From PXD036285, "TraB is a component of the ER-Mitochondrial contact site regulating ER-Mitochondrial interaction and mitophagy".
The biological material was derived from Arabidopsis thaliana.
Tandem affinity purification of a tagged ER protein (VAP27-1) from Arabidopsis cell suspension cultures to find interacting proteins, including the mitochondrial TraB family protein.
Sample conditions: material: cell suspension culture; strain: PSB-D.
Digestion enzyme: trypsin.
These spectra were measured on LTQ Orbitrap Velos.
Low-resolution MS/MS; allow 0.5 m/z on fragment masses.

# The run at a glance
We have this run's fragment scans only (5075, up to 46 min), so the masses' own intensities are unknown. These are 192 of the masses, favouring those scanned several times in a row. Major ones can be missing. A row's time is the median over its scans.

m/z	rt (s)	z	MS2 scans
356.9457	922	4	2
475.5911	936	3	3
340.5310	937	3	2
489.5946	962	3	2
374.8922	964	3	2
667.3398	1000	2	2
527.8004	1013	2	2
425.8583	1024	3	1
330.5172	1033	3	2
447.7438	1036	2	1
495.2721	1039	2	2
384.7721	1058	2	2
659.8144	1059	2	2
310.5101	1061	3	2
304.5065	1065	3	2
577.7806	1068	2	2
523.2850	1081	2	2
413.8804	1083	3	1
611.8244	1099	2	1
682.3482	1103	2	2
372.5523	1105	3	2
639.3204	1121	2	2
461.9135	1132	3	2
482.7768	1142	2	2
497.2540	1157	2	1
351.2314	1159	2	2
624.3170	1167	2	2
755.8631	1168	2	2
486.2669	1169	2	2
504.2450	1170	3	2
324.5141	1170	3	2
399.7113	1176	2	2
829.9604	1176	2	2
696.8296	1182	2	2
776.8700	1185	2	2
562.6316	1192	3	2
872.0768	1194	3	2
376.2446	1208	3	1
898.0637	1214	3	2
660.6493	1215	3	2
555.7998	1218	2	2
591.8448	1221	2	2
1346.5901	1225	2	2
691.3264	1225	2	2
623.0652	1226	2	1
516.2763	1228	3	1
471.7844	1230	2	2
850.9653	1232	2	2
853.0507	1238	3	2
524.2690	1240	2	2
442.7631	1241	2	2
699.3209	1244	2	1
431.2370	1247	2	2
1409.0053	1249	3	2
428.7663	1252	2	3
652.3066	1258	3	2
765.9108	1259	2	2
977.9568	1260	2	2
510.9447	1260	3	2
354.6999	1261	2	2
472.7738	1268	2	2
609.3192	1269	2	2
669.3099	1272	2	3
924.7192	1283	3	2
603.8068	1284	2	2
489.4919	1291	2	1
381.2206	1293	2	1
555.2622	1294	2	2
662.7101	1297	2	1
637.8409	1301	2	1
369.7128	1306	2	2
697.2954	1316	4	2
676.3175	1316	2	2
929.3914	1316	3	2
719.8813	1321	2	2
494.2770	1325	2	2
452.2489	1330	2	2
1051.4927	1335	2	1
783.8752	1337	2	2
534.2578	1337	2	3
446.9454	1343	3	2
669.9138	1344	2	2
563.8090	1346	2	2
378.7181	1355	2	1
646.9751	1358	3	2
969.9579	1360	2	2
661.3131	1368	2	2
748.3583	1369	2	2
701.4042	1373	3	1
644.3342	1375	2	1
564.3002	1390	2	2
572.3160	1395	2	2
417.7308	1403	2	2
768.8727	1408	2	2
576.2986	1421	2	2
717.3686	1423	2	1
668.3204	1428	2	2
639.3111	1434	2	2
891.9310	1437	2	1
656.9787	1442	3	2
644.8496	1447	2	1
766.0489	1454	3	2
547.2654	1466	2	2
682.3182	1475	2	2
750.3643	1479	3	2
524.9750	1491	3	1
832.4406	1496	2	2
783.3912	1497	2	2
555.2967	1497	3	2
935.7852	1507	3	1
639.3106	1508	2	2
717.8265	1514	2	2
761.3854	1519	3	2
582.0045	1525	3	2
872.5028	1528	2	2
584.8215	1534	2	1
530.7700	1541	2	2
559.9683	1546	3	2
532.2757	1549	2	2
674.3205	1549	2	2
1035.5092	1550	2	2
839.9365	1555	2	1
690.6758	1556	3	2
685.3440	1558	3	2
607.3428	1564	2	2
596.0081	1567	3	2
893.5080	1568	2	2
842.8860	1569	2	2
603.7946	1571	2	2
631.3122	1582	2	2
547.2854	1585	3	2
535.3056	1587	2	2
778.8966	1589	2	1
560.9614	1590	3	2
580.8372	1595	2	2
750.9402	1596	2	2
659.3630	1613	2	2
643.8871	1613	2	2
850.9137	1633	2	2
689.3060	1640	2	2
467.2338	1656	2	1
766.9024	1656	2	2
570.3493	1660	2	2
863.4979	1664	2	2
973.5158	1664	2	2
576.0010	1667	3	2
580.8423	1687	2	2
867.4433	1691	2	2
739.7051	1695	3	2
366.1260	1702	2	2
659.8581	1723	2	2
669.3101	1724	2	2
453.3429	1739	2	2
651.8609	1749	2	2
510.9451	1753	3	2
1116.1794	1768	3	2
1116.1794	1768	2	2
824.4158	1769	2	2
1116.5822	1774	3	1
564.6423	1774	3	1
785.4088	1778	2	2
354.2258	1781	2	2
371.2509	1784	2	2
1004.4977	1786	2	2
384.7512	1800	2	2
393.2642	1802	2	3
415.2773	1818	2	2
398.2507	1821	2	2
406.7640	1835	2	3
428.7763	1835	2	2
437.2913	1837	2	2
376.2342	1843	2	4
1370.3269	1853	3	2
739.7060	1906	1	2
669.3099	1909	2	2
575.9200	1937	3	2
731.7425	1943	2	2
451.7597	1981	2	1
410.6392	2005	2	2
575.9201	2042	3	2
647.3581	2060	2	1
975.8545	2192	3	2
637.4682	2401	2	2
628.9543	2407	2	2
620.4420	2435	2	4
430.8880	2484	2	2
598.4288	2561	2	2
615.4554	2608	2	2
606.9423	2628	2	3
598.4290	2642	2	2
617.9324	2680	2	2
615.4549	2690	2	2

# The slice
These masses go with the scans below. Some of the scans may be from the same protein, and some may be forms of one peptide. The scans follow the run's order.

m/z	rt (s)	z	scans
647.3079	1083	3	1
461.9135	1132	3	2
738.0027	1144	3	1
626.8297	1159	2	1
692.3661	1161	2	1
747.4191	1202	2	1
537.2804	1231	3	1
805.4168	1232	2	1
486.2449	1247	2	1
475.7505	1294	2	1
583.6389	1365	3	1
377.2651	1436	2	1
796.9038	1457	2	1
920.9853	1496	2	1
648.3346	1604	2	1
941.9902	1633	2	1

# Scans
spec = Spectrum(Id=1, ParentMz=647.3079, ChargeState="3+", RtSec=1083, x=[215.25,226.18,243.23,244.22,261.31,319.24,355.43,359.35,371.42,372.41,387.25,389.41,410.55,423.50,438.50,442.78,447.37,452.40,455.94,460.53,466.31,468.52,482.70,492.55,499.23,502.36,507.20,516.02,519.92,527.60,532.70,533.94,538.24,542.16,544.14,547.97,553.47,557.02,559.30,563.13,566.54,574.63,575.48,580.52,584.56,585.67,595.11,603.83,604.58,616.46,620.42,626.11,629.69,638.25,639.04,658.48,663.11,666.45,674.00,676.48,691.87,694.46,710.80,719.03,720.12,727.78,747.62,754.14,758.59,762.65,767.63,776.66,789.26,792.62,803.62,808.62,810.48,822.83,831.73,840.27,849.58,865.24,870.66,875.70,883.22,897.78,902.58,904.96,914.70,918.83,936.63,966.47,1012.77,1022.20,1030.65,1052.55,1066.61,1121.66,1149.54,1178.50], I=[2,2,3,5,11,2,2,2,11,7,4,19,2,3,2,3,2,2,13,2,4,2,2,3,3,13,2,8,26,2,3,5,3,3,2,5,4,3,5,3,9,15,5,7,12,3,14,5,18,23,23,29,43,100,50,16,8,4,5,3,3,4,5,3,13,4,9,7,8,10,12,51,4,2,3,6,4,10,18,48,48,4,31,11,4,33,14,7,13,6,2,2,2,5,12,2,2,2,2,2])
Sequence: LSTKEVDEQM[+15.9949]M[+15.9949]NIQNK, very high
Fragment assignments:
| m/z | ion |
|---|---|
| 243.23 | y2-H2O |
| 244.22 | y2-NH3 |
| 261.31 | y2 |
| 389.41 | y3 |
| 455.94 | y7 2+ |
| 502.36 | y4 |
| 516.02 | b9 2+ |
| 519.92 | y8 2+ |
| 584.56 | y9 2+ |
| 616.46 | y5 |
| 658.48 | b6 |
| 663.11 | b11 2+ |
| 720.12 | b12 2+ |
| 767.63 | b13-H2O 2+ |
| 776.66 | b13 2+ |
| 831.73 | b14-H2O 2+ |
| 840.27 | b14 2+ |
| 870.66 | y14 2+ |
| 897.78 | b15 2+ |
| 902.58 | b8 |
| 1030.65 | b9 |

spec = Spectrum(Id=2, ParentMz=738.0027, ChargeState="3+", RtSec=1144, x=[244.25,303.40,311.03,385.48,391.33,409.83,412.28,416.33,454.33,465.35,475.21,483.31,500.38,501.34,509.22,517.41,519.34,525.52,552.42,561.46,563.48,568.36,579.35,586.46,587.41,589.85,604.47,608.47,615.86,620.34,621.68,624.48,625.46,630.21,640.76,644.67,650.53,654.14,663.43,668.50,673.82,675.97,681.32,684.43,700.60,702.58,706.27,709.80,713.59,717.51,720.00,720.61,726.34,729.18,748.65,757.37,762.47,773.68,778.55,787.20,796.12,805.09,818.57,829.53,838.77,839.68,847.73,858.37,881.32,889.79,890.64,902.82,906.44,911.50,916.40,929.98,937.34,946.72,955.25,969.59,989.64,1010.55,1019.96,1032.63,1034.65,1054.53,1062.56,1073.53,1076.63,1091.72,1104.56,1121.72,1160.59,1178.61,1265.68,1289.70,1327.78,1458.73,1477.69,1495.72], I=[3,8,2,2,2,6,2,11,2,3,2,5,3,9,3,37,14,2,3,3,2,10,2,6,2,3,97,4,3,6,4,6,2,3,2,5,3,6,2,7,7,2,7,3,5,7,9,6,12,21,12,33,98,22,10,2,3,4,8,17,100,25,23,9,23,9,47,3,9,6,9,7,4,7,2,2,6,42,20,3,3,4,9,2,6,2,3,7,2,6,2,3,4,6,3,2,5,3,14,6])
Sequence: SSESGATNGDGQSSETISTIQR, very high
Fragment assignments:
| m/z | ion |
|---|---|
| 303.40 | y2 |
| 391.33 | b4 |
| 409.83 | y7 2+ |
| 416.33 | y3 |
| 500.38 | y4-NH3 |
| 501.34 | b6-H2O |
| 517.41 | y4 |
| 519.34 | b6 |
| 561.46 | y10 2+ |
| 586.46 | y5-H2O |
| 587.41 | y5-H2O iso1 |
| 589.85 | b13 2+ |
| 604.47 | y5 |
| 620.34 | b7 |
| 654.14 | y12 2+ |
| 717.51 | y6 |
| 748.65 | b16 2+ |
| 796.12 | b17-H2O 2+ |
| 805.09 | b17 2+ |
| 818.57 | y7 |
| 847.73 | y16 2+ |
| 906.44 | b10 |
| 911.50 | y18 2+ |
| 946.72 | b20-H2O 2+ |
| 955.25 | y19 2+ |
| 1034.65 | y9 |
| 1073.53 | b12-H2O |
| 1121.72 | y10 |
| 1178.61 | b13 |
| 1265.68 | b14 |
| 1477.69 | b16-H2O |
| 1495.72 | b16 |

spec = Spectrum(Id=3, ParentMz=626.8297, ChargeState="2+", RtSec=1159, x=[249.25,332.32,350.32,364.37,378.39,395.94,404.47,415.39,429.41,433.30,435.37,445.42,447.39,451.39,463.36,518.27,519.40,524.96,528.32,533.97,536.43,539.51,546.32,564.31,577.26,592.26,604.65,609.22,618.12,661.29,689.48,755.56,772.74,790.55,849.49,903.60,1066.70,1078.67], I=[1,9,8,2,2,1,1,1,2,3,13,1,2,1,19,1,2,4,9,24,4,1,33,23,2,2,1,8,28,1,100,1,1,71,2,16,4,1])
Sequence: VSYITPSTTQR, very high
Fragment assignments:
| m/z | ion |
|---|---|
| 332.32 | b3-H2O |
| 350.32 | b3 |
| 435.37 | a4 |
| 463.36 | b4 |
| 524.96 | y9-H2O 2+ |
| 533.97 | y9 2+ |
| 536.43 | a5 |
| 546.32 | b5-H2O |
| 564.31 | b5 |
| 577.26 | y10 2+ |
| 618.12 | p-H2O 2+ |
| 689.48 | y6 |
| 790.55 | y7 |
| 849.49 | b8 |
| 903.60 | y8 |
| 1066.70 | y9 |
| 1078.67 | b10 |

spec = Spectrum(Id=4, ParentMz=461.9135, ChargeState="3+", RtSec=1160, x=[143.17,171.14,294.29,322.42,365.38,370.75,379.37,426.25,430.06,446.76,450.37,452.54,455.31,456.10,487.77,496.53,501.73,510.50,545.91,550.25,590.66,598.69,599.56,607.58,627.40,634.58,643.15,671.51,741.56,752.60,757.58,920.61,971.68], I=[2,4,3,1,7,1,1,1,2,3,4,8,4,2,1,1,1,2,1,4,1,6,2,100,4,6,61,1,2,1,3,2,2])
Sequence: VANKTENYVAFK, very high
Fragment assignments:
| m/z | ion |
|---|---|
| 171.14 | b2 |
| 294.29 | y2 |
| 365.38 | y3 |
| 452.54 | b8-NH3 2+ |
| 550.25 | y9 2+ |
| 598.69 | y10-H2O 2+ |
| 607.58 | y10 2+ |
| 627.40 | y5 |
| 643.15 | y11 2+ |
| 741.56 | y6 |
| 757.58 | b7 |
| 920.61 | b8 |
| 971.68 | y8 |

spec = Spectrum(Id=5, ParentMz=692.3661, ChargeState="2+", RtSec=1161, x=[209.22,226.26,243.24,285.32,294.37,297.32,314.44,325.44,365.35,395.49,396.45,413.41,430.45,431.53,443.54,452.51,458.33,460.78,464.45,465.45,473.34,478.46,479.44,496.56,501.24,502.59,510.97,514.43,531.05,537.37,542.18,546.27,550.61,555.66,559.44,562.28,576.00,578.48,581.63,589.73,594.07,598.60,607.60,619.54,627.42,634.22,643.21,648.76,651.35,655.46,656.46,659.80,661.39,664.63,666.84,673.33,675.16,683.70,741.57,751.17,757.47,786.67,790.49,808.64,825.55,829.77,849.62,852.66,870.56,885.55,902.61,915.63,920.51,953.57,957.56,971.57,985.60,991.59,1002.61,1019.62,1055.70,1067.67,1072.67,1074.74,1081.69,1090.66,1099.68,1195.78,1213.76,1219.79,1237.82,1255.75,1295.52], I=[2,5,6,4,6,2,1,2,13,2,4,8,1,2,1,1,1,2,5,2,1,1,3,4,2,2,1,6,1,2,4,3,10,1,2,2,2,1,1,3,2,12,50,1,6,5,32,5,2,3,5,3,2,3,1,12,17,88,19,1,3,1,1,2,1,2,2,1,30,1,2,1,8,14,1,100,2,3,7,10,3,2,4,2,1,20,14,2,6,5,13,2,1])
Same neutral mass as scan 4, in a different charge state and at about the same time. Recurring here: that scan's y2, y3, y5, y6, y8, y9 2+, y10 2+ and y11 2+.
Sequence: VANKTENYVAFK, very high
Fragment assignments:
| m/z | ion |
|---|---|
| 285.32 | b3 |
| 294.37 | y2 |
| 365.35 | y3 |
| 396.45 | b4-NH3 |
| 413.41 | b4 |
| 464.45 | y4 |
| 465.45 | y4 iso1 |
| 514.43 | b5 |
| 550.61 | y9 2+ |
| 598.60 | y10-H2O 2+ |
| 607.60 | y10 2+ |
| 627.42 | y5 |
| 643.21 | y11 2+ |
| 683.70 | p-H2O 2+ |
| 741.57 | y6 |
| 757.47 | b7 |
| 870.56 | y7 |
| 902.61 | b8-H2O |
| 920.51 | b8 |
| 953.57 | y8-H2O |
| 971.57 | y8 |
| 991.59 | a9 |
| 1002.61 | b9-NH3 |
| 1019.62 | b9 |
| 1072.67 | b10-H2O |
| 1090.66 | b10 |
| 1099.68 | y9 |
| 1213.76 | y10 |
| 1219.79 | b11-H2O |
| 1237.82 | b11 |

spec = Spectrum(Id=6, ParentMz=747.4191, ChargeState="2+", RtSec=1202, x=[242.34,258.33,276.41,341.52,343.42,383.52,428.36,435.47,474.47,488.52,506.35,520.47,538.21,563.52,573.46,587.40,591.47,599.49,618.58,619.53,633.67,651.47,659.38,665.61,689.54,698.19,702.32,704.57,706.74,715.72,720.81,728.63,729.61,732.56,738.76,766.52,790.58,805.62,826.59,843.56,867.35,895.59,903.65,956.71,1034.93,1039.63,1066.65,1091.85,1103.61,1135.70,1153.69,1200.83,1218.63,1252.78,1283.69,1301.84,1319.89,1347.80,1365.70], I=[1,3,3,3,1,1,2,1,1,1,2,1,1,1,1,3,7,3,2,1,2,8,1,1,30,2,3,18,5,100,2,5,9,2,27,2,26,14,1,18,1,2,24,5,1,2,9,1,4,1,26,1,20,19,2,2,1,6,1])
Relative to scan 3, the neutral mass is about 241.18 Da heavier. The peaks in common include that scan's y6, y7, y8 and y9. Moved by the same mass: scan 3's b3 to 591.47 (b5 here), b4 to 704.57 (b6 here), b5 to 805.62 (b7 here).
Sequence: LKVSYITPSTTQR, very high
Fragment assignments:
| m/z | ion |
|---|---|
| 341.52 | b3 |
| 428.36 | b4 |
| 591.47 | b5 |
| 651.47 | b12-H2O 2+ |
| 689.54 | y6 |
| 704.57 | b6 |
| 738.76 | p-H2O 2+ |
| 790.58 | y7 |
| 805.62 | b7 |
| 903.65 | y8 |
| 1066.65 | y9 |
| 1153.69 | y10 |
| 1252.78 | y11 |

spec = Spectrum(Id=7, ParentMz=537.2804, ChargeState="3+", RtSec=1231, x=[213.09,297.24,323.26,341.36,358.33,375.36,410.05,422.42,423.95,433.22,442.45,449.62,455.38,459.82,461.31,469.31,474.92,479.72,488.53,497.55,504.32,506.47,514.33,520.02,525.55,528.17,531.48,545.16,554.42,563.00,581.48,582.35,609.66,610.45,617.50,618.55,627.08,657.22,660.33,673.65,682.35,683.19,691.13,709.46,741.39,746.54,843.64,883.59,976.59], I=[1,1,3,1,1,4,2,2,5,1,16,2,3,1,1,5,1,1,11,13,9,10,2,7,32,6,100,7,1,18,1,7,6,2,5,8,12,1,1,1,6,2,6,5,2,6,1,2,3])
Sequence: QTQQLQHELETVR, very high
Fragment assignments:
| m/z | ion |
|---|---|
| 375.36 | y3 |
| 423.95 | b7-H2O 2+ |
| 442.45 | y7 2+ |
| 469.31 | b4-NH3 |
| 488.53 | b8-H2O 2+ |
| 497.55 | b8 2+ or y8-H2O 2+ |
| 504.32 | y4 |
| 506.47 | y8 2+ |
| 531.48 | p-H2O 3+ |
| 563.00 | y9 2+ |
| 582.35 | b5-NH3 |
| 617.50 | y5 |
| 627.08 | y10 2+ |
| 691.13 | y11 2+ |
| 746.54 | y6 |
| 976.59 | b8-NH3 |

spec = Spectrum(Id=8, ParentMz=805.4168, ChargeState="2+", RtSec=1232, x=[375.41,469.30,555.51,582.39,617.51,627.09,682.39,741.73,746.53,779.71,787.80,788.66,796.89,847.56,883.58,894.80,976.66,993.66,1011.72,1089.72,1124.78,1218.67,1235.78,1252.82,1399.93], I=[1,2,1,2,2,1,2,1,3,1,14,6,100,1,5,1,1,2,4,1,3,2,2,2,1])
The same neutral mass as scan 7, in a different charge state and at about the same time. Shared peaks include scan 7's y3, y5 and y6.
Sequence: QTQQLQHELETVR, very high
Fragment assignments:
| m/z | ion |
|---|---|
| 375.41 | y3 |
| 617.51 | y5 |
| 746.53 | y6 |
| 796.89 | p-H2O 2+ |
| 847.56 | b7-NH3 |
| 883.58 | y7 |
| 1011.72 | y8 |
| 1089.72 | b9-NH3 |
| 1124.78 | y9 |
| 1218.67 | b10-NH3 |

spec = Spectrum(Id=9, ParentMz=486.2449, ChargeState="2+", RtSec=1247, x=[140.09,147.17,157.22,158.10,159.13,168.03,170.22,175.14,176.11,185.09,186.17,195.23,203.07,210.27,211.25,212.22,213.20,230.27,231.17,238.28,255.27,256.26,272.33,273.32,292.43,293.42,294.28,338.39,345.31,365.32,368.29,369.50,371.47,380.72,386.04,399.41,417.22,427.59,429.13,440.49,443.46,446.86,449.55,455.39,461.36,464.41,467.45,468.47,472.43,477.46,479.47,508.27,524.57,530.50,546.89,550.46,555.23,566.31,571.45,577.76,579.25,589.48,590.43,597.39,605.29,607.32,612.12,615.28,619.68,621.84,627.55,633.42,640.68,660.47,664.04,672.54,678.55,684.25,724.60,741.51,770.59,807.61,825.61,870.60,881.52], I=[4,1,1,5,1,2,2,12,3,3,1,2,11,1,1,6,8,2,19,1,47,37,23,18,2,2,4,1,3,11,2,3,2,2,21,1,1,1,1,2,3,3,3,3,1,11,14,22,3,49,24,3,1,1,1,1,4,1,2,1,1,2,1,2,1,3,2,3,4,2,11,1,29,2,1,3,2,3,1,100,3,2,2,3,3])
Compared with scan 5, the neutral mass is about 412.24 Da lighter. Recurring here: scan 5's y2, y3, y4, y5, y6 and y7. Moved by the same mass: that scan's b7 to 345.31 (b3 here), b8 to 508.27 (b4 here), b9 to 607.32 (b5 here).
Sequence: TENYVAFK, very high
Fragment assignments:
| m/z | ion |
|---|---|
| 203.07 | a2 |
| 213.20 | b2-H2O |
| 231.17 | b2 |
| 294.28 | y2 |
| 345.31 | b3 |
| 365.32 | y3 |
| 464.41 | y4 |
| 477.46 | p-H2O 2+ |
| 508.27 | b4 |
| 589.48 | b5-H2O |
| 607.32 | b5 |
| 627.55 | y5 |
| 741.51 | y6 |
| 870.60 | y7 |

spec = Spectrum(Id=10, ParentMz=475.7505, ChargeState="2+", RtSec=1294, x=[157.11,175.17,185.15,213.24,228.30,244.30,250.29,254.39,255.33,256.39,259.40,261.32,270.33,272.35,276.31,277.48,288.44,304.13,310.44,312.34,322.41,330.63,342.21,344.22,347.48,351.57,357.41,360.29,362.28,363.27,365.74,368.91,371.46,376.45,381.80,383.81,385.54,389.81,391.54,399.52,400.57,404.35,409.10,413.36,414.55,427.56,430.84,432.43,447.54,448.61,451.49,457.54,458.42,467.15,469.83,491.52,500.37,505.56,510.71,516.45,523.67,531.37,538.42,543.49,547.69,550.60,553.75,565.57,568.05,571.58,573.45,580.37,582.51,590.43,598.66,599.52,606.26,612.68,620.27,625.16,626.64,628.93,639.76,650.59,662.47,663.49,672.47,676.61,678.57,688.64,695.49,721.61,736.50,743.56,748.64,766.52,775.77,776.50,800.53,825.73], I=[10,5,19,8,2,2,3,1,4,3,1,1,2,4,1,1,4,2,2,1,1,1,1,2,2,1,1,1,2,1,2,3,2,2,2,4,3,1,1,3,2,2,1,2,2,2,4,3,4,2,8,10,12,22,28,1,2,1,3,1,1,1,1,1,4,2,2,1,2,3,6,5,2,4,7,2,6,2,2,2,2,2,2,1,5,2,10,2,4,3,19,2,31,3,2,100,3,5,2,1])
Sequence: AIADEYLR, very high
Fragment assignments:
| m/z | ion |
|---|---|
| 157.11 | a2 or y1-H2O |
| 175.17 | y1 |
| 185.15 | b2 |
| 288.44 | y2 |
| 451.49 | y3 |
| 467.15 | p-H2O 2+ |
| 500.37 | b5 |
| 580.37 | y4 |
| 695.49 | y5 |
| 766.52 | y6 |
| 776.50 | b7 |

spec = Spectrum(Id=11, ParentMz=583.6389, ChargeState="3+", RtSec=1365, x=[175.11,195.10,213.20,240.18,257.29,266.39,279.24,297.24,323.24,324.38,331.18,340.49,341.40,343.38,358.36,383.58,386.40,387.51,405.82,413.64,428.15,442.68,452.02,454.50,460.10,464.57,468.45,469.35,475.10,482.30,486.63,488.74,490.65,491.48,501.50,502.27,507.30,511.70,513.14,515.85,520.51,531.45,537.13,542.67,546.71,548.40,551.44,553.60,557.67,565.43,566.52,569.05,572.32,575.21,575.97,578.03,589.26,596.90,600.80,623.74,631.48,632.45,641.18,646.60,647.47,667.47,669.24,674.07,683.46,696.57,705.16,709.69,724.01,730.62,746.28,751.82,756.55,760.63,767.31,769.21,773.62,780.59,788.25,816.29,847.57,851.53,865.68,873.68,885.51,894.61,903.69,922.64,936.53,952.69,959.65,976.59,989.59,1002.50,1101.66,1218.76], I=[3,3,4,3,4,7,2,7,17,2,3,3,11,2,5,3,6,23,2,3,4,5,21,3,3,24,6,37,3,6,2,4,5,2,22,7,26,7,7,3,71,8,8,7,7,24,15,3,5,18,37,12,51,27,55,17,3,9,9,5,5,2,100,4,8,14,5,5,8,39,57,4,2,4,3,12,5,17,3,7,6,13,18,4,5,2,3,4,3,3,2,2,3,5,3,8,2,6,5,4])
Sequence: [-17.0265]-QTQQLQHELETVRR, very high
Fragment assignments:
| m/z | ion |
|---|---|
| 175.11 | y1 |
| 195.10 | b2-H2O |
| 213.20 | b2 |
| 323.24 | b3-H2O |
| 331.18 | y2 |
| 341.40 | y8-H2O 3+ or b3 |
| 387.51 | y6 2+ |
| 452.02 | y7 2+ |
| 469.35 | b4 |
| 488.74 | b8 2+ |
| 520.51 | y8 2+ |
| 531.45 | y4 |
| 578.03 | p-H2O 3+ |
| 600.80 | b10-H2O 2+ |
| 641.18 | y10 2+ |
| 705.16 | y11 2+ |
| 788.25 | b13 2+ |
| 976.59 | b8 |

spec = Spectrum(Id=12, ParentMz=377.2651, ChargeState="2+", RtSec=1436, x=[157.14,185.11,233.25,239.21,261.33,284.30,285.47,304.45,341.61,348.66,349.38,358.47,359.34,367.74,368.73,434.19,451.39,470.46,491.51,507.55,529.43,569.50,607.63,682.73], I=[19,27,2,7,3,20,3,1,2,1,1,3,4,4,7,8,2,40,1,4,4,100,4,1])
Sequence: ALVPILK, high
Fragment assignments:
| m/z | ion |
|---|---|
| 157.14 | a2 |
| 185.11 | b2 |
| 284.30 | b3 |
| 470.46 | y4 |
| 569.50 | y5 |
| 607.63 | b6 |

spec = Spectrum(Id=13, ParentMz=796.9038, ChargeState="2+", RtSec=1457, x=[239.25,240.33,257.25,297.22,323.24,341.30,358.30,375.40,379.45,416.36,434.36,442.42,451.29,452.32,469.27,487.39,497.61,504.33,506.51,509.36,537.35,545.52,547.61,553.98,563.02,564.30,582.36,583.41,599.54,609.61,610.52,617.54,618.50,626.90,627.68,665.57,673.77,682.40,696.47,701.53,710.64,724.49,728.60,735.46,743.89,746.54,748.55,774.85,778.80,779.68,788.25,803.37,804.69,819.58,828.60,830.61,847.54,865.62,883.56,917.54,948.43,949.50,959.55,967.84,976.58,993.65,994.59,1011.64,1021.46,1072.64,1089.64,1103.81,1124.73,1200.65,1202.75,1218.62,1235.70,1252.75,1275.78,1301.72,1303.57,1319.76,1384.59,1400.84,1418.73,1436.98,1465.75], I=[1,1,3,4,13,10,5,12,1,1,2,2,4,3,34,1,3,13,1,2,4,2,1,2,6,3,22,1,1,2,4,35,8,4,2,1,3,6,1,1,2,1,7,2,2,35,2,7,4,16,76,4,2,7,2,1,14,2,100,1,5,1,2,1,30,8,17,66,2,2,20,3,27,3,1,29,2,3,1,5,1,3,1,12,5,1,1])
Relative to scan 8, this peptide measures about 17.03 Da lighter. The peaks in common include that scan's y3, y5, y6, y7, y8 and y9.
Sequence: [-17.0265]-QTQQLQHELETVR, very high
Fragment assignments:
| m/z | ion |
|---|---|
| 257.25 | y2-NH3 |
| 323.24 | b3-H2O |
| 341.30 | b3 |
| 358.30 | y3-NH3 |
| 375.40 | y3 |
| 451.29 | b4-H2O |
| 469.27 | b4 |
| 504.33 | y4 |
| 553.98 | y9-H2O 2+ |
| 563.02 | y9 2+ |
| 564.30 | b5-H2O |
| 582.36 | b5 |
| 583.41 | b5 iso1 |
| 617.54 | y5 |
| 618.50 | y5 iso1 |
| 626.90 | y10 2+ |
| 728.60 | y6-H2O |
| 746.54 | y6 |
| 788.25 | p-H2O 2+ |
| 819.58 | a7 |
| 847.54 | b7 |
| 865.62 | y7-H2O |
| 883.56 | y7 |
| 959.55 | b8-NH3 |
| 976.58 | b8 |
| 993.65 | y8-H2O |
| 994.59 | y8-NH3 |
| 1011.64 | y8 |
| 1089.64 | b9 |
| 1124.73 | y9 |
| 1200.65 | b10-H2O |
| 1218.62 | b10 |
| 1235.70 | y10-NH3 |
| 1252.75 | y10 |
| 1301.72 | b11-H2O |
| 1319.76 | b11 |
| 1400.84 | b12-H2O |
| 1418.73 | b12 |

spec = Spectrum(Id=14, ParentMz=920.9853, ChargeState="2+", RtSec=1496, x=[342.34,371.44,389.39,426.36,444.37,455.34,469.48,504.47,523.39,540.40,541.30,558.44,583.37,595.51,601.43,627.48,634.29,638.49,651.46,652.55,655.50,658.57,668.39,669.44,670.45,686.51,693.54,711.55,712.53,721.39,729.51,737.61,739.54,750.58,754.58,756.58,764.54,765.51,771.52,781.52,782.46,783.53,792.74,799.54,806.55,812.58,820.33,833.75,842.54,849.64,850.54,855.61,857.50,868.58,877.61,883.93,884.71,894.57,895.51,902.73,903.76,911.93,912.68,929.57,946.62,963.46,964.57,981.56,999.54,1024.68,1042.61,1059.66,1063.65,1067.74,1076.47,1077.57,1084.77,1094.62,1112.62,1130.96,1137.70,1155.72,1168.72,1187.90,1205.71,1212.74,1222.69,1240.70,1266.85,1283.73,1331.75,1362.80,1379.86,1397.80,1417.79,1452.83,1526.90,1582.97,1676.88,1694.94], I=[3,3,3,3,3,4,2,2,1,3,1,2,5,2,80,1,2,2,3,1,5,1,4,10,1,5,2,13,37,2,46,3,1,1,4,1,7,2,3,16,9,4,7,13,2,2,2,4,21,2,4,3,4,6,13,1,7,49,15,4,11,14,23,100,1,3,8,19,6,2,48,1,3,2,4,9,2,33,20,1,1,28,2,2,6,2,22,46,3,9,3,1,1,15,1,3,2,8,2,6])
Sequence: TGVGENQLISIQPDELK, very high
Fragment assignments:
| m/z | ion |
|---|---|
| 371.44 | y3-H2O |
| 389.39 | y3 |
| 426.36 | b5-H2O |
| 444.37 | b5 |
| 540.40 | b6-H2O |
| 583.37 | y5-H2O |
| 601.43 | y5 |
| 668.39 | b7-H2O |
| 669.44 | b7-NH3 |
| 670.45 | b7-NH3 iso1 |
| 686.51 | b7 |
| 729.51 | y6 |
| 771.52 | a8 |
| 781.52 | b8-H2O |
| 799.54 | b8 |
| 842.54 | y7 |
| 894.57 | b9-H2O |
| 911.93 | p-H2O 2+ |
| 929.57 | y8 |
| 981.56 | b10-H2O |
| 999.54 | b10 |
| 1042.61 | y9 |
| 1094.62 | b11-H2O |
| 1112.62 | b11 |
| 1155.72 | y10 |
| 1222.69 | b12-H2O |
| 1240.70 | b12 |
| 1266.85 | y11-NH3 |
| 1283.73 | y11 |
| 1397.80 | y12 |
| 1452.83 | b14 |
| 1526.90 | y13 |
| 1694.94 | b16 |

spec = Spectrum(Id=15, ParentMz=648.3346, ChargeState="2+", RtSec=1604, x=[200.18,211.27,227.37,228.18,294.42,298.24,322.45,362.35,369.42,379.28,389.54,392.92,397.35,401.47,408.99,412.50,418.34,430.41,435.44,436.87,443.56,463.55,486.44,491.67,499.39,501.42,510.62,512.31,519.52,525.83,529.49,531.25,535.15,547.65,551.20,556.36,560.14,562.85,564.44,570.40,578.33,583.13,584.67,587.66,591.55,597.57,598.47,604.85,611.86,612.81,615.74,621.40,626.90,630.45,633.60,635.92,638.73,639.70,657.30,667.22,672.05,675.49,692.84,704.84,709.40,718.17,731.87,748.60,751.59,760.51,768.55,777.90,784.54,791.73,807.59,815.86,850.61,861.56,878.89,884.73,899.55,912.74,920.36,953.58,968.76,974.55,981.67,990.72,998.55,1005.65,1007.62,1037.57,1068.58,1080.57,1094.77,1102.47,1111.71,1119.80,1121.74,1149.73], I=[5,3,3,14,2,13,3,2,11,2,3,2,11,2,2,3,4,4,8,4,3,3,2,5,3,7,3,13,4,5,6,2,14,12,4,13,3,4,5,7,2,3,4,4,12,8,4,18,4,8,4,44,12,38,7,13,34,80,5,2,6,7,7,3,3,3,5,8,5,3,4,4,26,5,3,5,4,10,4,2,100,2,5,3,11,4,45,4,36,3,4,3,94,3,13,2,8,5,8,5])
Sequence: SPLVDYGEIFR, very high
Fragment assignments:
| m/z | ion |
|---|---|
| 298.24 | b3 |
| 369.42 | a4 |
| 379.28 | b4-H2O |
| 397.35 | b4 |
| 418.34 | y3-NH3 |
| 435.44 | y3 |
| 512.31 | b5 |
| 556.36 | y9 2+ |
| 564.44 | y4 |
| 604.85 | y10 2+ |
| 621.40 | y5 |
| 639.70 | p-H2O 2+ |
| 675.49 | b6 |
| 784.54 | y6 |
| 861.56 | b8 |
| 899.55 | y7 |
| 974.55 | b9 |
| 998.55 | y8 |
| 1111.71 | y9 |
| 1121.74 | b10 |

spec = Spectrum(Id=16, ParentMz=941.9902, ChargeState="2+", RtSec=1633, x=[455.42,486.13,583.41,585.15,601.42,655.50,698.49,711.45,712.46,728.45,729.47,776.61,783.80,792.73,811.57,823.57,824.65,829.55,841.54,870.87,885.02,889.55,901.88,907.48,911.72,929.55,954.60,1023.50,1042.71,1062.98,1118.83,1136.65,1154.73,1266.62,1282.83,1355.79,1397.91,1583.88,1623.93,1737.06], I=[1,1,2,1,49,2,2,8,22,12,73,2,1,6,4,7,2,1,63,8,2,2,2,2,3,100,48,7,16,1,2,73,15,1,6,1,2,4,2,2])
Relative to scan 14, the neutral mass is about 42.01 Da heavier. The peaks in common include that scan's y5, y6, y8, y9 and y12. Moved by the same mass: scan 14's b7 to 728.45, b8 to 841.54, b11 to 1154.73, b12 to 1282.83, b16 to 1737.06.
Sequence: [+42.0106]-TGVGENQLISIQPDELK, very high
Fragment assignments:
| m/z | ion |
|---|---|
| 601.42 | y5 |
| 711.45 | b7-NH3 or y6-H2O |
| 712.46 | y6-NH3 |
| 728.45 | b7 |
| 729.47 | y6 |
| 792.73 | y14 2+ |
| 823.57 | b8-H2O |
| 841.54 | b8 |
| 870.87 | y16 2+ |
| 911.72 | y8-H2O |
| 929.55 | y8 |
| 954.60 | b9 |
| 1023.50 | b10-H2O |
| 1042.71 | y9 |
| 1136.65 | b11-H2O |
| 1154.73 | b11 |
| 1282.83 | b12 |
| 1397.91 | y12 |
| 1583.88 | y14 |
| 1623.93 | b15 |
| 1737.06 | b16 |

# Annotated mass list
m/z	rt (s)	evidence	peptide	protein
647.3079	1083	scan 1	LSTKEVDEQM[+15.9949]M[+15.9949]NIQNK	TUBB4
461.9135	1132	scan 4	VANKTENYVAFK	PVA21
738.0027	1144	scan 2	SSESGATNGDGQSSETISTIQR	PVA21
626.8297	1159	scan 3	VSYITPSTTQR	PVA21
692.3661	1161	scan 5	VANKTENYVAFK	PVA21
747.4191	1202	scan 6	LKVSYITPSTTQR	PVA21
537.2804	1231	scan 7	QTQQLQHELETVR	PVA21
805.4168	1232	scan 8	QTQQLQHELETVR	PVA21
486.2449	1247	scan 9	TENYVAFK	PVA21 (or a close relative)
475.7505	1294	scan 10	AIADEYLR	MCM6
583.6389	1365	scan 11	[-17.0265]-QTQQLQHELETVRR	PVA21
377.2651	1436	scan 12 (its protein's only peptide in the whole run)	ALVPILK	RH34 (or a close relative) (rests on one peptide)
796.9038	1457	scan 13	[-17.0265]-QTQQLQHELETVR	PVA21
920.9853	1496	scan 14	TGVGENQLISIQPDELK	PVA21
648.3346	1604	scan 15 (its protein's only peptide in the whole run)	SPLVDYGEIFR	AUL1 (rests on one peptide)
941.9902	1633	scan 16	[+42.0106]-TGVGENQLISIQPDELK	PVA21

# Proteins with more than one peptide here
- Scans 2, 3, 4, 5, 6, 7, 8, 9, 11, 13, 14 and 16: 8 peptides of Vesicle-associated protein 2-1 (PVA21, Q9LVU1). These scans cover residues 2-18, 33-44, 124-158 and 169-182 of its 220 residues. 1 of the peptides could also come from a close relative.